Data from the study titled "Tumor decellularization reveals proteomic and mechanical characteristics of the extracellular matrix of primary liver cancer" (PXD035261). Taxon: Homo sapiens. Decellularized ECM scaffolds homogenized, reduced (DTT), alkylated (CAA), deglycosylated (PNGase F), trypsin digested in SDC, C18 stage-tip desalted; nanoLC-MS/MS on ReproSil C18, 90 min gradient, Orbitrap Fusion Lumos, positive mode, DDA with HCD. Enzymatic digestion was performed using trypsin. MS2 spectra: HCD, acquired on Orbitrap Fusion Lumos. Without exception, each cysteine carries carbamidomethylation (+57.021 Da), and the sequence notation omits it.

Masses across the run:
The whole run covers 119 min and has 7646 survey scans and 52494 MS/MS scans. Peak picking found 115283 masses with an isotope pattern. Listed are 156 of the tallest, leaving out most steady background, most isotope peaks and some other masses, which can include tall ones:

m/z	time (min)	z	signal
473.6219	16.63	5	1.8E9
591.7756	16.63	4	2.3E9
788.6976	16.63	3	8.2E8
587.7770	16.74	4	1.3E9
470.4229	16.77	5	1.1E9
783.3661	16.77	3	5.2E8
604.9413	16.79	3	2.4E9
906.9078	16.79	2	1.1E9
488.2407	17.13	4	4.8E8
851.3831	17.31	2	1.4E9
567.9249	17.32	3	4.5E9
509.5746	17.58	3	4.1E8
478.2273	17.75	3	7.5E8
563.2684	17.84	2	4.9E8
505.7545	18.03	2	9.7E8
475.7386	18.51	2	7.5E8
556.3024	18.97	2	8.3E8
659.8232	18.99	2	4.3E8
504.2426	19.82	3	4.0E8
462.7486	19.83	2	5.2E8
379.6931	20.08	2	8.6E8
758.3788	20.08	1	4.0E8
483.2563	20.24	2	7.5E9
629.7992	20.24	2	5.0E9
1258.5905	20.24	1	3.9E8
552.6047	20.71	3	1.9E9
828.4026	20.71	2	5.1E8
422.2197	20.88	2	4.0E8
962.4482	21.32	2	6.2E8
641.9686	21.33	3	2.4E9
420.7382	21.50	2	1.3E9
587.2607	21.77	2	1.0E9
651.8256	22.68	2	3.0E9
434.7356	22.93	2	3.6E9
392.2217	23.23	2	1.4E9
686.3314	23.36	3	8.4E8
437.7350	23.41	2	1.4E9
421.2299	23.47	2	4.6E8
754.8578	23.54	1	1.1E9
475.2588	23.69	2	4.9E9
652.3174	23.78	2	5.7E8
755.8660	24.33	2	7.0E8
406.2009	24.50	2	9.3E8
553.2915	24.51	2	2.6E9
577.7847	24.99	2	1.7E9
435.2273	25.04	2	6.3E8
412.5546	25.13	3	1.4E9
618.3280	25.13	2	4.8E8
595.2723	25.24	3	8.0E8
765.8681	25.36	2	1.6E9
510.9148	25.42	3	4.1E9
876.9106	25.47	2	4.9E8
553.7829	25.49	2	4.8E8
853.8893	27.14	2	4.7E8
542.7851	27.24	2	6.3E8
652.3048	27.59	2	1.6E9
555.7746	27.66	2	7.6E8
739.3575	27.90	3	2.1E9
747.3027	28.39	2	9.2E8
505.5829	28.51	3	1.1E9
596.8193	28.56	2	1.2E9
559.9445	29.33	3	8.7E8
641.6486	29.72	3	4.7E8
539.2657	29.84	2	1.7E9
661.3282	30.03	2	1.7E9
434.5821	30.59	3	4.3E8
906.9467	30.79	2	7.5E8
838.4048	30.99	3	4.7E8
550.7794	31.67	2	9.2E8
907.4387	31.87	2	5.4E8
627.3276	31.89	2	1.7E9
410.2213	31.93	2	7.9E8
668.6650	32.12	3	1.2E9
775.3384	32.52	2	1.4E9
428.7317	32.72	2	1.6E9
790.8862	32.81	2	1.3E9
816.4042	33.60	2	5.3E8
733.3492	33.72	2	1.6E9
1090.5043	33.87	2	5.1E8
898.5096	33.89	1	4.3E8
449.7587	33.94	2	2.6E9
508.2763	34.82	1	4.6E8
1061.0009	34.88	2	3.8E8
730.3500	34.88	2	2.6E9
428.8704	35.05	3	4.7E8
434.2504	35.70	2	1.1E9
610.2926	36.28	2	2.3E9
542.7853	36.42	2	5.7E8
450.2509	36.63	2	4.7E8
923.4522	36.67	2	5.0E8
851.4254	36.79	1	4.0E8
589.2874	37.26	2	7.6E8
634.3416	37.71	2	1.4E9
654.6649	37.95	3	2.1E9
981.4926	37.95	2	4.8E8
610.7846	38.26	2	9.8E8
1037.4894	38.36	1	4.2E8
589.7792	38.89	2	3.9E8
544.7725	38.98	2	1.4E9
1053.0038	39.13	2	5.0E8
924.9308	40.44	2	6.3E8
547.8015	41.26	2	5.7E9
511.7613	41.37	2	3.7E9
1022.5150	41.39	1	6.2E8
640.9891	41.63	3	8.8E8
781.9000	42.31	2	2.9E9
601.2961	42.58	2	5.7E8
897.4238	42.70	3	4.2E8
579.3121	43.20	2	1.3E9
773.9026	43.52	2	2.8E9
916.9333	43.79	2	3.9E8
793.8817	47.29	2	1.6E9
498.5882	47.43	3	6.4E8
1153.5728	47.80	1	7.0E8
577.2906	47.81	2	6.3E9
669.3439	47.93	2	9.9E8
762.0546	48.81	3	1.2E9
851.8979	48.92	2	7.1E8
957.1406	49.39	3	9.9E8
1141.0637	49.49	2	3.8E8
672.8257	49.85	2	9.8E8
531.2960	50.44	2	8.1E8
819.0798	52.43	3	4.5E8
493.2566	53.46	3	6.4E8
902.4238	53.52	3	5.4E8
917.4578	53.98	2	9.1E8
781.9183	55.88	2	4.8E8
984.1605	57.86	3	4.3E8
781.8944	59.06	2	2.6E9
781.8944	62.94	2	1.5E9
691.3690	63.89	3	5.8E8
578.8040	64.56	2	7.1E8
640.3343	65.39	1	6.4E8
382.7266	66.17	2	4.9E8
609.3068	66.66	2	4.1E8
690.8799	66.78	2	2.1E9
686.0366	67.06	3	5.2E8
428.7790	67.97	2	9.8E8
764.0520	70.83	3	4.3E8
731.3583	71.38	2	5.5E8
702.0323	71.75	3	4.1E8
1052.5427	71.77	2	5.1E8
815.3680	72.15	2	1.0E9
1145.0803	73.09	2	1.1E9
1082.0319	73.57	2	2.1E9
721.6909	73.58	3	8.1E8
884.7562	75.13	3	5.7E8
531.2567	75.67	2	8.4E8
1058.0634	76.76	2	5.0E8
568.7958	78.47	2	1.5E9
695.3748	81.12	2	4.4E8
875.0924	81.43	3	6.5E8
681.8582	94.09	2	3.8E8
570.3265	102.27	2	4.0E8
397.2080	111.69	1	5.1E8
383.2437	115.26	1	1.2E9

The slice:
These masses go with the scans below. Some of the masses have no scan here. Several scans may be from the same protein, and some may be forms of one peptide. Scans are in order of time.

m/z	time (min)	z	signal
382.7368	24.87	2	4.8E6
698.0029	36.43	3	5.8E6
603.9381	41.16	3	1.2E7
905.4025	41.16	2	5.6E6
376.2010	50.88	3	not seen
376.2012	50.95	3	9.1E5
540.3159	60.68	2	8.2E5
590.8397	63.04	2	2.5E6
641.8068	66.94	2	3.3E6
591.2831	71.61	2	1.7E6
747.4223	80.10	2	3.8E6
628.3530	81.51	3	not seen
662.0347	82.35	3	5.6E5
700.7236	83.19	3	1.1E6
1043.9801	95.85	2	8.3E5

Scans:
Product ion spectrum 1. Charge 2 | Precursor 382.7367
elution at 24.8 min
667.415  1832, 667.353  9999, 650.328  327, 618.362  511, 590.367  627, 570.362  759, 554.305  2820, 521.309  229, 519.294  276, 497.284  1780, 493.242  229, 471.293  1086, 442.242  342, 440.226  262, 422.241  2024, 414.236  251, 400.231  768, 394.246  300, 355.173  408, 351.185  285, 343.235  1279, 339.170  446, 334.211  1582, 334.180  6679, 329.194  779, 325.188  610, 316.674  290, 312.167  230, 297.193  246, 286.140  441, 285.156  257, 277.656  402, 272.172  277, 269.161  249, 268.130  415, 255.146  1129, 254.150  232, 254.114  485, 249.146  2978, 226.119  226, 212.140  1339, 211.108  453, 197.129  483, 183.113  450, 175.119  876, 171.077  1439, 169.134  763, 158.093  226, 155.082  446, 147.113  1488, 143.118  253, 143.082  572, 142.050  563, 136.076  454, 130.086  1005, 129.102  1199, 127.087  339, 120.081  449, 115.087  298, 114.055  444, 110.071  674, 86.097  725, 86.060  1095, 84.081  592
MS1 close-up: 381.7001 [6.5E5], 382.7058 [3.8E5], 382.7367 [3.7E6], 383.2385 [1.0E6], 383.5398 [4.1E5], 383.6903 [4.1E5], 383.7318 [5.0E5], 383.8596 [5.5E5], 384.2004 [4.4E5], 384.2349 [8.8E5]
Peptide matches:
- PPVGAPVK (99%)
Source protein: Collagen alpha-1(VIII) chain (COL8A1, P27658)
Assigned peaks: 147.11 y1 | 343.24 y3 | 471.29 y5 | 570.36 y6 | 667.42 y7 | 334.21 y7^2 | 422.24 b5 | 519.29 b6 | 618.36 b7 | 129.10 y1-H2O | 130.09 y1-NH3 | 394.25 a5 | 590.37 a7 | 84.08 imm. K-NH3

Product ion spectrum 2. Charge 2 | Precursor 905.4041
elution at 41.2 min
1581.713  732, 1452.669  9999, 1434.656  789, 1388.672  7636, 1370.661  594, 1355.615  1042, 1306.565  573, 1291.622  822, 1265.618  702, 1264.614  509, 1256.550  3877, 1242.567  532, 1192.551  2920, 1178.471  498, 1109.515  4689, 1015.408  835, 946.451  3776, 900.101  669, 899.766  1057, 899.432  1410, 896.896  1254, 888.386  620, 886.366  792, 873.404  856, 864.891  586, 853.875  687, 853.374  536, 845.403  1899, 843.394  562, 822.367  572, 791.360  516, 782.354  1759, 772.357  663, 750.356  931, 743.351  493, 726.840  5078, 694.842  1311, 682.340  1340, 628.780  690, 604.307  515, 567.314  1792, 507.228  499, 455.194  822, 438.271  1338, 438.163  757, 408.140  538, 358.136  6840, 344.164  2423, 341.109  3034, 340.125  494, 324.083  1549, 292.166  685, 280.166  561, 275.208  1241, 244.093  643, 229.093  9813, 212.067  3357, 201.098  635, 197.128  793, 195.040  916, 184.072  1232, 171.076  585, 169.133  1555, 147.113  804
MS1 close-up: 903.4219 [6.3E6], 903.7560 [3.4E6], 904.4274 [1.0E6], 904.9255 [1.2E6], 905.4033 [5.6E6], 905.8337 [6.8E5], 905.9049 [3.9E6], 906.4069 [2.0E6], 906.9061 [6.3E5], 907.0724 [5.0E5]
Peptide matches:
- NNEPVM[Oxidation]YTYDEYKK (99%)
Source protein: Collagen alpha-1(VIII) chain (COL8A1, P27658)
Assigned peaks: 147.11 y1 | 275.21 y2 | 438.27 y3 | 567.31 y4 | 682.34 y5 | 845.40 y6 | 946.45 y7 | 1109.52 y8 | 1256.55 y9 | 628.78 y9^2 | 1355.62 y10 | 1452.67 y11 | 726.84 y11^2 | 1581.71 y12 | 791.36 y12^2 | 229.09 b2 | 358.14 b3 | 455.19 b4 | 1192.55 y9-CH4SO | 1291.62 y10-CH4SO | 1388.67 y11-CH4SO | 1434.66 y11-H2O | 694.84 y11-CH4SO^2 | 782.35 y12-H2O^2 | 212.07 b2-NH3 | 340.13 b3-H2O | 341.11 b3-NH3 | 438.16 b4-NH3 | 201.10 a2 | 873.40 precursor-CH4SO^2 | 896.90 precursor-NH3^2 | 169.13 int PV-CO | 197.13 int PV | 244.09 int NE | 292.17 int YK | 344.16 int PVM[Oxidation] | 408.14 int YDE | 507.23 int PVM[Oxidation]Y

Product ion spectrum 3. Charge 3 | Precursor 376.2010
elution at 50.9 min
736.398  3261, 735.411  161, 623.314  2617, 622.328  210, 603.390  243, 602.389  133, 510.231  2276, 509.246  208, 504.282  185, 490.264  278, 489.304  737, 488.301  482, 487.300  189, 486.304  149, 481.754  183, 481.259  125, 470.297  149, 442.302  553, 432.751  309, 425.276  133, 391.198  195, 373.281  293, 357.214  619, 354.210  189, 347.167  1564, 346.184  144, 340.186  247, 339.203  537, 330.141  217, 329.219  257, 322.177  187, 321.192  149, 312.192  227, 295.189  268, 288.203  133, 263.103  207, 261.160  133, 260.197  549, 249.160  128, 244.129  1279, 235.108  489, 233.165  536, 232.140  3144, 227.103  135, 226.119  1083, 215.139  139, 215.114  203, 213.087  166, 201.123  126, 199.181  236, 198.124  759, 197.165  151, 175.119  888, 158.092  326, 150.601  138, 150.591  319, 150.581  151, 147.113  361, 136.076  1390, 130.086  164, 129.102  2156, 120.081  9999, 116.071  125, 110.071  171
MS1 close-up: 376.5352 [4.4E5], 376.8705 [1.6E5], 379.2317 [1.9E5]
Peptide matches:
- FN[Deamidated]KLLYN[Deamidated]GR (99%)
Source protein: Collagen alpha-1(VIII) chain (COL8A1, P27658)
Assigned peaks: 175.12 y1 | 232.14 y2 | 347.17 y3 | 510.23 y4 | 623.31 y5 | 736.40 y6 | 432.75 y7^2 | 490.26 y8^2 | 263.10 b2 | 391.20 b3 | 504.28 b4 | 158.09 y1-NH3 | 215.11 y2-NH3 | 330.14 y3-NH3 | 481.75 y8-NH3^2 | 244.13 b4-NH3^2 | 235.11 a2 | 357.21 int N[Deamidated]KL | 470.30 int N[Deamidated]KLL | 120.08 imm. F | 136.08 imm. Y

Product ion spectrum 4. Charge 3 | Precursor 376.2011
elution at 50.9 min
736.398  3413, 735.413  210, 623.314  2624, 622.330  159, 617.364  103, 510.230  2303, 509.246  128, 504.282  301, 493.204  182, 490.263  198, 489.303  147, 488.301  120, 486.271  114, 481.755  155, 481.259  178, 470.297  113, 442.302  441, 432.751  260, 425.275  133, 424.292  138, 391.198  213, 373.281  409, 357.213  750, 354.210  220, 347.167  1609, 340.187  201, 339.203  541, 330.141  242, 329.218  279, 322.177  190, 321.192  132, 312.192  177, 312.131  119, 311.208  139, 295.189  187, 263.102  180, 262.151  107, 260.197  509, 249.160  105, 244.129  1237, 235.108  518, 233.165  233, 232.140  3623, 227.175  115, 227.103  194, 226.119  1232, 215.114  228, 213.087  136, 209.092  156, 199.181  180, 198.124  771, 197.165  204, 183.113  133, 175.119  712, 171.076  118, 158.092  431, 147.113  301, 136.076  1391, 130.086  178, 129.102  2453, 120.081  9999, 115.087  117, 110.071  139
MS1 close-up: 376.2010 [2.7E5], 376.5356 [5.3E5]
The same precursor as scan 3 and at about the same time. Recurring here: that scan's y1, y2, y3, y4, y5, y6, y7^2 and y8^2.
Peptide matches:
- FN[Deamidated]KLLYN[Deamidated]GR (99%)
Source protein: Collagen alpha-1(VIII) chain (COL8A1, P27658)
Assigned peaks: 175.12 y1 | 232.14 y2 | 347.17 y3 | 510.23 y4 | 623.31 y5 | 736.40 y6 | 432.75 y7^2 | 490.26 y8^2 | 263.10 b2 | 391.20 b3 | 504.28 b4 | 617.36 b5 | 158.09 y1-NH3 | 215.11 y2-NH3 | 330.14 y3-NH3 | 493.20 y4-NH3 | 481.76 y8-NH3^2 | 486.27 b4-H2O | 244.13 b4-NH3^2 | 235.11 a2 | 199.18 int LL-CO | 227.18 int LL | 357.21 int N[Deamidated]KL | 470.30 int N[Deamidated]KLL | 120.08 imm. F | 136.08 imm. Y

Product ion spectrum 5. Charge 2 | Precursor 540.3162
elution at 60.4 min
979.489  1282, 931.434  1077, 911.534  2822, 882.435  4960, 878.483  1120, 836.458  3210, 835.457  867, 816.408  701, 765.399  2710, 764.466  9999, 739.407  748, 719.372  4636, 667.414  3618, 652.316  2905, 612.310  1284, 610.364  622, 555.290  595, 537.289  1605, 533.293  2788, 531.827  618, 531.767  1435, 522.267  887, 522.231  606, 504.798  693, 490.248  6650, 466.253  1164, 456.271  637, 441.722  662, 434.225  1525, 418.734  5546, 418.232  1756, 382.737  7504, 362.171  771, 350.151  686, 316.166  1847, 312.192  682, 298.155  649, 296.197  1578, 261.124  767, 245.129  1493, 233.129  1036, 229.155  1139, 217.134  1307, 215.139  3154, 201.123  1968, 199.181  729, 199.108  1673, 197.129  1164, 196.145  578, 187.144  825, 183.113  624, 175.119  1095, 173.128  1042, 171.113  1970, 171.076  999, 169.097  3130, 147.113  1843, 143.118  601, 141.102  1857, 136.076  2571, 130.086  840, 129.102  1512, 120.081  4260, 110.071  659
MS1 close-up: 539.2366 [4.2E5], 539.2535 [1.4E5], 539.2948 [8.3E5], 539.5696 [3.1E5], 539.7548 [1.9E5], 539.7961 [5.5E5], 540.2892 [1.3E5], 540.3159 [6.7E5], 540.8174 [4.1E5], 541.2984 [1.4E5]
Peptide matches:
- APFPPVGAPVK (99%)
Source protein: Collagen alpha-1(VIII) chain (COL8A1, P27658)
Assigned peaks: 147.11 y1 | 667.41 y7 | 764.47 y8 | 382.74 y8^2 | 911.53 y9 | 456.27 y9^2 | 504.80 y10^2 | 169.10 b2 | 316.17 b3 | 129.10 y1-H2O | 130.09 y1-NH3 | 229.16 y2-NH3 | 298.16 b3-H2O | 141.10 a2 | 120.08 imm. F

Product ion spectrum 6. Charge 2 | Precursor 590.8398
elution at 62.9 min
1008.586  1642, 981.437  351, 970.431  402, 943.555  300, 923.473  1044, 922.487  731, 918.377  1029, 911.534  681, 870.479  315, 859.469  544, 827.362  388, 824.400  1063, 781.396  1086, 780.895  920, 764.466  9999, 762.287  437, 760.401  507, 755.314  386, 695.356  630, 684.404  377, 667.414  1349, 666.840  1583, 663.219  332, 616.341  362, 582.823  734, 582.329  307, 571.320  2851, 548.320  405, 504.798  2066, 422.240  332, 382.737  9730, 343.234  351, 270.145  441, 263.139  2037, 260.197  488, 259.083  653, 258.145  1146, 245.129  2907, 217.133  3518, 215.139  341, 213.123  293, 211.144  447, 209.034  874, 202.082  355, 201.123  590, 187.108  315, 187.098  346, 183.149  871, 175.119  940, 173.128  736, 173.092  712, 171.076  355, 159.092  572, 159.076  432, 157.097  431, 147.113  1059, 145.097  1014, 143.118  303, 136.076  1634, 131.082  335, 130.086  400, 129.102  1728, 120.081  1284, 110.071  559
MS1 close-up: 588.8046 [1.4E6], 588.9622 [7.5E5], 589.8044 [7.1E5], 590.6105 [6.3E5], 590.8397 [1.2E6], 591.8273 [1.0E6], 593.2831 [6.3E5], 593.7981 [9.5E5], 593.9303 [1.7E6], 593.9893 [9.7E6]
Relative to scan 5, this peptide measures about 101.05 Da heavier. Shared peaks include scan 5's y1, y7, y8, y8^2, y9 and y10^2. Moved by the same mass: scan 5's b2 to 270.15 (b3 here).
Peptide matches:
- TAPFPPVGAPVK (99%)
Source protein: Collagen alpha-1(VIII) chain (COL8A1, P27658)
Assigned peaks: 147.11 y1 | 343.23 y3 | 667.41 y7 | 764.47 y8 | 382.74 y8^2 | 911.53 y9 | 1008.59 y10 | 504.80 y10^2 | 173.09 b2 | 270.15 b3 | 129.10 y1-H2O | 130.09 y1-NH3 | 145.10 a2 | 582.33 precursor-NH3^2 | 157.10 int VG | 217.13 int PF-CO | 245.13 int PF | 422.24 int PPVGA | 120.08 imm. F

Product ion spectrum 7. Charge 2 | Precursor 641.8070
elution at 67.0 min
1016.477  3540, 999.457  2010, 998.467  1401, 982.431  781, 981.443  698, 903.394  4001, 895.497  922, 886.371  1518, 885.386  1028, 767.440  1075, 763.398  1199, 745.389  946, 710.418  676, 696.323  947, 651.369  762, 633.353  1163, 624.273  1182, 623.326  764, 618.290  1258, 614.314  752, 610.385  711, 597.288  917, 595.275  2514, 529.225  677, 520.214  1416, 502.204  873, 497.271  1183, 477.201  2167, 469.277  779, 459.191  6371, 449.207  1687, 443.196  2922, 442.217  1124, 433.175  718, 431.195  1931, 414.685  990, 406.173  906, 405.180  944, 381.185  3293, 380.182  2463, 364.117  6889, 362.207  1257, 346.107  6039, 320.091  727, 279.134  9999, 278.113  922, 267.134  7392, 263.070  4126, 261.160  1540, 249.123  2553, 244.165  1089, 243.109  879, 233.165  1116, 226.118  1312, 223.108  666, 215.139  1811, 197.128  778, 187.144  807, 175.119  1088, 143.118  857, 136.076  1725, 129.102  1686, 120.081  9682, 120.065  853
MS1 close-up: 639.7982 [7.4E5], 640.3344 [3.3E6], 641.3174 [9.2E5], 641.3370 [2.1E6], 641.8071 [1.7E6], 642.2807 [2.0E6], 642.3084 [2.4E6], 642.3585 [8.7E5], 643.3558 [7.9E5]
Peptide matches:
- QNYNPQTGIFT (99%)
Source protein: Collagen alpha-1(VIII) chain (COL8A1, P27658)
Assigned peaks: 120.07 y1 | 267.13 y2 | 763.40 y7 | 243.11 b2 | 406.17 b3 | 520.21 b4 | 903.39 b8 | 1016.48 b9 | 249.12 y2-H2O | 362.21 y3-H2O | 745.39 y7-H2O | 502.20 b4-H2O | 885.39 b8-H2O | 886.37 b8-NH3 | 998.47 b9-H2O | 999.46 b9-NH3 | 497.27 int PQTGI | 120.08 imm. F | 136.08 imm. Y

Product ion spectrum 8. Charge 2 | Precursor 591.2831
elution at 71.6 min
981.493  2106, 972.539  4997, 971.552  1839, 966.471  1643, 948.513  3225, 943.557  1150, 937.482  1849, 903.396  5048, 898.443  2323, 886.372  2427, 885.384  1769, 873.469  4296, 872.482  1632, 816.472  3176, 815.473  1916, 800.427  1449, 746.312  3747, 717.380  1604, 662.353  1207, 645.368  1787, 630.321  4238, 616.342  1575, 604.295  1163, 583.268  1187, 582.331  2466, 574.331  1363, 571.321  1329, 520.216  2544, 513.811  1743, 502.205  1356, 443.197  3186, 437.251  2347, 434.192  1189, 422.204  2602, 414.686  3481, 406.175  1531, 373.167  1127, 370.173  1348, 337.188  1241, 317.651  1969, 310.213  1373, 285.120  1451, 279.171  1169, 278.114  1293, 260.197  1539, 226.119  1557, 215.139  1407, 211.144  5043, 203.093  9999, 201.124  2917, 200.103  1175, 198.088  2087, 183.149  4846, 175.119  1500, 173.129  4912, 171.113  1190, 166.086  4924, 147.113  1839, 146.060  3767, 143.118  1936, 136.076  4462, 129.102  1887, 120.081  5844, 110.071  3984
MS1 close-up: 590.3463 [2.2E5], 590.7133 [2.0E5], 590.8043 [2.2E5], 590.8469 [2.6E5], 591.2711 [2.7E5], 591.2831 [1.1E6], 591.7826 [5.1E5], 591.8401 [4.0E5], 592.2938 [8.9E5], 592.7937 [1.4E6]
Compared with scan 7, this peptide measures about 101.05 Da lighter. The peaks in common include scan 7's b3, b4 and b8. Moved by the same mass: scan 7's y2 to 166.09 (y1 here), y7 to 662.35 (y6 here).
Peptide matches:
- QNYNPQTGIF (70%)
Source protein: Collagen alpha-1(VIII) chain (COL8A1, P27658), if the peptide is right
Assigned peaks: 166.09 y1 | 279.17 y2 | 662.35 y6 | 406.18 b3 | 520.22 b4 | 903.40 b8 | 502.21 b4-H2O | 885.38 b8-H2O | 886.37 b8-NH3 | 120.08 imm. F | 136.08 imm. Y

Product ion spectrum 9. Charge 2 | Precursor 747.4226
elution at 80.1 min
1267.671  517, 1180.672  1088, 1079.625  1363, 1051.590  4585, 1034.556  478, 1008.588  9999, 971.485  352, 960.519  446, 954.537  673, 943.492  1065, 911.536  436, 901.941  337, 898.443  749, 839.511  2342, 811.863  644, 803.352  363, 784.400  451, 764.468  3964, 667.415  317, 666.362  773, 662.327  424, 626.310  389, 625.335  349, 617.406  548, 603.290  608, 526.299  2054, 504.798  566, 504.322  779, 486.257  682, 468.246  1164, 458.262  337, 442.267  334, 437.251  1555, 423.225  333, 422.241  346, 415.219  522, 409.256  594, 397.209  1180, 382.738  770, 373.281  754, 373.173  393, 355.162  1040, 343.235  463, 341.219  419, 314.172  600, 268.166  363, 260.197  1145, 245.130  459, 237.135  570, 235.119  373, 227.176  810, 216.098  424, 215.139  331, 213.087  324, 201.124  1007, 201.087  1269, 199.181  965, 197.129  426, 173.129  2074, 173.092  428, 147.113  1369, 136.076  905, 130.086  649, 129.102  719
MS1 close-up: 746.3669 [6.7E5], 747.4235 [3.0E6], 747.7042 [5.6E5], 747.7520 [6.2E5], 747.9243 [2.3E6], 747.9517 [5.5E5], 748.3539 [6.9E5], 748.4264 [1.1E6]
Relative to scan 6, this peptide measures about 313.17 Da heavier. The peaks in common include that scan's y1, y3, y7, y8, y8^2, y9, y10 and y10^2. Moved by the same mass: scan 6's b2 to 486.26 (b5 here).
Peptide matches:
- AELTAPFPPVGAPVK (99%)
Source protein: Collagen alpha-1(VIII) chain (COL8A1, P27658)
Assigned peaks: 147.11 y1 | 343.24 y3 | 667.42 y7 | 764.47 y8 | 382.74 y8^2 | 911.54 y9 | 1008.59 y10 | 504.80 y10^2 | 1079.63 y11 | 1180.67 y12 | 201.09 b2 | 314.17 b3 | 415.22 b4 | 486.26 b5 | 129.10 y1-H2O | 130.09 y1-NH3 | 397.21 b4-H2O | 468.25 b5-H2O | 173.09 a2 | 458.26 a5 | 197.13 int PV | 215.14 int LT | 245.13 int PF | 268.17 int APV | 422.24 int PPVGA

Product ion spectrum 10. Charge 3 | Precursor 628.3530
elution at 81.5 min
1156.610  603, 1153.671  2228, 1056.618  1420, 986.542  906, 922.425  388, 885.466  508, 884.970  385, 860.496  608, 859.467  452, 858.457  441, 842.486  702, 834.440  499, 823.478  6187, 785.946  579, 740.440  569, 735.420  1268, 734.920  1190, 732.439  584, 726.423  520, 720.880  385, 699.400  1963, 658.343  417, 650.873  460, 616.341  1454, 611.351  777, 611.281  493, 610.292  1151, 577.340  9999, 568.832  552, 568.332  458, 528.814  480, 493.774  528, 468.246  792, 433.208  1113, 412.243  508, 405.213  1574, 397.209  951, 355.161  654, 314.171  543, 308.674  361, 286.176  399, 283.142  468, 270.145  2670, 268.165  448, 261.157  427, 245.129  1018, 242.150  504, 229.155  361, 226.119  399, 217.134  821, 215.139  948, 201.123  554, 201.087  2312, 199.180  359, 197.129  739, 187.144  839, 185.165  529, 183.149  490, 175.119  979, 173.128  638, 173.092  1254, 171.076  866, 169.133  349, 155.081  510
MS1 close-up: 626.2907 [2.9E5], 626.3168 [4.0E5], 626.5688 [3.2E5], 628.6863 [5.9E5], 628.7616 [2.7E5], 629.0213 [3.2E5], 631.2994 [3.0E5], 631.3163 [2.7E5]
Compared with scan 9, the neutral mass is about 389.21 Da heavier. Shared peaks include scan 9's b2 and b3. Shifted by that mass, divided by the ion's charge: that scan's y3 to 732.44 (y6 here), y7 to 1056.62 (y10 here), y8 to 1153.67 (y11 here), y8^2 to 577.34 (y11^2 here), y10^2 to 699.40 (y13^2 here).
Peptide matches:
- AELTAPFPPVGAPVKFNK (99%)
Source protein: Collagen alpha-1(VIII) chain (COL8A1, P27658)
Assigned peaks: 261.16 y2 | 732.44 y6 | 860.50 y8 | 1056.62 y10 | 528.81 y10^2 | 1153.67 y11 | 577.34 y11^2 | 650.87 y12^2 | 699.40 y13^2 | 734.92 y14^2 | 201.09 b2 | 314.17 b3 | 568.83 y11-NH3^2 | 397.21 b4-H2O | 468.25 b5-H2O | 173.09 a2 | 286.18 a3 | 169.13 int PV-CO | 187.14 int LT-CO | 197.13 int PV | 215.14 int LT | 217.13 int PF-CO | 226.12 int GAP | 245.13 int PF | 268.17 int APV | 270.15 int TAP | 735.42 y14^2 isotope

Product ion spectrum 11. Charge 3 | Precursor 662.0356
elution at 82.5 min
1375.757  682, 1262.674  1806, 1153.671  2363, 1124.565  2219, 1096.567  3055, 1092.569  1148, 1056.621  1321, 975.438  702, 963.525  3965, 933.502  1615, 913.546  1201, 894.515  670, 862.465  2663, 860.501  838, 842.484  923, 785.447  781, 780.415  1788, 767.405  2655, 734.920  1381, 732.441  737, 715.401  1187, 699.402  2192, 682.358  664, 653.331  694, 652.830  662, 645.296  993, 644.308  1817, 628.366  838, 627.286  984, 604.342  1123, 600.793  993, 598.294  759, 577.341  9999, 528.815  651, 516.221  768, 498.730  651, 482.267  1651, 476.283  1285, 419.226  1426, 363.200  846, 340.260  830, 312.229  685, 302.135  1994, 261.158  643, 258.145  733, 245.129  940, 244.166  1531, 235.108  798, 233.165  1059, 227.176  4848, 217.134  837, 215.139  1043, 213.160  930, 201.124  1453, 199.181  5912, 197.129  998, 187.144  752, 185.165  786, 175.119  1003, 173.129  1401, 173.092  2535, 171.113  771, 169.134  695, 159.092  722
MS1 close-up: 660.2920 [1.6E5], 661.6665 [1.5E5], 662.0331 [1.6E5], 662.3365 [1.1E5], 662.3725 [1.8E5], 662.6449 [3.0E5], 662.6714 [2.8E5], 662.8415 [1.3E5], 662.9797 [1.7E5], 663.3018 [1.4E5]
Compared with scan 10, the neutral mass is about 101.05 Da heavier. Recurring here: scan 10's y6, y8, y10, y10^2, y11, y11^2, y13^2 and y14^2. Shifted by that mass: that scan's b2 to 302.14 (b3 here).
Peptide matches:
- TAELTAPFPPVGAPVKFNK (99%)
Source protein: Collagen alpha-1(VIII) chain (COL8A1, P27658)
Assigned peaks: 261.16 y2 | 732.44 y6 | 860.50 y8 | 1056.62 y10 | 528.82 y10^2 | 1153.67 y11 | 577.34 y11^2 | 699.40 y13^2 | 734.92 y14^2 | 785.45 y15^2 | 173.09 b2 | 302.14 b3

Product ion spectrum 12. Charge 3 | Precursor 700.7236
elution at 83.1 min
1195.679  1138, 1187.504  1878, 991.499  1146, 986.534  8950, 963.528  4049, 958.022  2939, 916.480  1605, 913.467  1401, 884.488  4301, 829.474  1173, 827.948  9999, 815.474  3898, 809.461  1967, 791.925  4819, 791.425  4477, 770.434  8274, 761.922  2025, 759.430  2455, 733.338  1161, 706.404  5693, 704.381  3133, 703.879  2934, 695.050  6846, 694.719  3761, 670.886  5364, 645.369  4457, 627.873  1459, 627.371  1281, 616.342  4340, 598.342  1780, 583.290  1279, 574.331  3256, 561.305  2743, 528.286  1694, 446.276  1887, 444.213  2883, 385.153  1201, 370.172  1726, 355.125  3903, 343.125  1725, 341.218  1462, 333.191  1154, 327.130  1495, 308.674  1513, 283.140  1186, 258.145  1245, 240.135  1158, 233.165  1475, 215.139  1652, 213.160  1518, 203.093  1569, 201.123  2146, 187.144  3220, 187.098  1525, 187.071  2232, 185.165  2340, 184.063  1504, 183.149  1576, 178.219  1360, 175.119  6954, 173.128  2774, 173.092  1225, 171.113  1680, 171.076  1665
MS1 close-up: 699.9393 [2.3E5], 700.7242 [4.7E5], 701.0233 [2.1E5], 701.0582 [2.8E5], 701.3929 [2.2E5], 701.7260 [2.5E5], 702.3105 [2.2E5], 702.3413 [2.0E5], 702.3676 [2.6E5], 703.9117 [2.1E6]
Peptide matches:
- KGFLDQASGSAVLLLRPGDR (99%)
Source protein: Collagen alpha-1(VIII) chain (COL8A1, P27658)
Assigned peaks: 175.12 y1 | 627.37 y12^2 | 670.89 y13^2 | 706.40 y14^2 | 770.43 y15^2 | 827.95 y16^2 | 884.49 y17^2 | 958.02 y18^2 | 986.53 y19^2 | 333.19 b3 | 446.28 b4 | 561.31 b5 | 963.53 b19^2 | 583.29 y5-NH3 | 809.46 y7-NH3 | 761.92 y15-NH3^2 | 694.72 precursor-H2O^3 | 695.05 precursor-NH3^3 | 171.11 int AV | 185.17 int VL-CO | 213.16 int VL | 240.14 int SAV-H2O | 258.15 int SAV | 627.87 y12^2 isotope

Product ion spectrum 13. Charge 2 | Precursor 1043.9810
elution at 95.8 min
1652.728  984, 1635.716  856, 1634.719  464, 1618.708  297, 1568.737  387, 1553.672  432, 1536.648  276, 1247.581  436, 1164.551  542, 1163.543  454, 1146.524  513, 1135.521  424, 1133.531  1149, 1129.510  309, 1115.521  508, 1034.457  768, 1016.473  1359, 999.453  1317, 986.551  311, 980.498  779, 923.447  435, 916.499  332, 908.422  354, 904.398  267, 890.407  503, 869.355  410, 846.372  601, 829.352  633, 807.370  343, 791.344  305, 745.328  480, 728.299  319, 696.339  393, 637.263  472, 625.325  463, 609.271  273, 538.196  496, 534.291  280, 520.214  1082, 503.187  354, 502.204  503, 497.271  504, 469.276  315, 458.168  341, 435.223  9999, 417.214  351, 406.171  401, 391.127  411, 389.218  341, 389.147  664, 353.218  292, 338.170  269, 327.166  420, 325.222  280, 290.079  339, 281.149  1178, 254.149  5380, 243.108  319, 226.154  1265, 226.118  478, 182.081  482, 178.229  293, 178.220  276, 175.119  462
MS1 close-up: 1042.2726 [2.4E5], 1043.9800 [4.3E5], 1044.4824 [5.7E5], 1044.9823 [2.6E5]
Compared with scan 7, this peptide measures about 804.35 Da heavier. Recurring here: that scan's b2, b3, b4 and b9.
Peptide matches:
- QNYNPQTGIFTCEVPGVY (99%)
Source protein: Collagen alpha-1(VIII) chain (COL8A1, P27658)
Assigned peaks: 182.08 y1 | 281.15 y2 | 338.17 y3 | 435.22 y4 | 534.29 y5 | 243.11 b2 | 406.17 b3 | 520.21 b4 | 745.33 b6 | 846.37 b7 | 1016.47 b9 | 1163.54 b10 | 1553.67 b13 | 1652.73 b14 | 417.21 y4-H2O | 389.15 b3-NH3 | 502.20 b4-H2O | 503.19 b4-NH3 | 728.30 b6-NH3 | 829.35 b7-NH3 | 999.45 b9-NH3 | 1146.52 b10-NH3 | 1536.65 b13-NH3 | 1634.72 b14-H2O | 1635.72 b14-NH3 | 226.12 int PQ | 254.15 int VPG | 290.08 int CE | 327.17 int PQT | 353.22 int VPGV | 391.13 int TCE | 497.27 int PQTGI | 538.20 int FTCE | 1164.55 b10 isotope

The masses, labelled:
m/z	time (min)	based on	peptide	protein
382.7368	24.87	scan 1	PPVGAPVK	COL8A1
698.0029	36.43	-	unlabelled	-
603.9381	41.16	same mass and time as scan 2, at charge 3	NNEPVM[Oxidation]YTYDEYKK	COL8A1
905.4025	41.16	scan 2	NNEPVM[Oxidation]YTYDEYKK	COL8A1
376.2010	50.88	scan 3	FN[Deamidated]KLLYN[Deamidated]GR	COL8A1
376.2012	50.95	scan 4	FN[Deamidated]KLLYN[Deamidated]GR	COL8A1
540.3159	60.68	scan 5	APFPPVGAPVK	COL8A1
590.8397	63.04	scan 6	TAPFPPVGAPVK	COL8A1
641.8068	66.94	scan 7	QNYNPQTGIFT	COL8A1
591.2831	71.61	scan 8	QNYNPQTGIF (uncertain)	COL8A1, if the peptide is right
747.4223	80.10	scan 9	AELTAPFPPVGAPVK	COL8A1
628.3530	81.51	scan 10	AELTAPFPPVGAPVKFNK	COL8A1
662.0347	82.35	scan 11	TAELTAPFPPVGAPVKFNK	COL8A1
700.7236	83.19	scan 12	KGFLDQASGSAVLLLRPGDR	COL8A1
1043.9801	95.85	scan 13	QNYNPQTGIFTCEVPGVY	COL8A1

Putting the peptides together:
- Scans 1, 2, 3, 4, 5, 6, 7, 9, 10, 11, 12 and 13: 11 peptides of Collagen alpha-1(VIII) chain (COL8A1, P27658). These scans cover residues 619-661 and 681-713 of its 744 residues. Scan 8 may belong here too.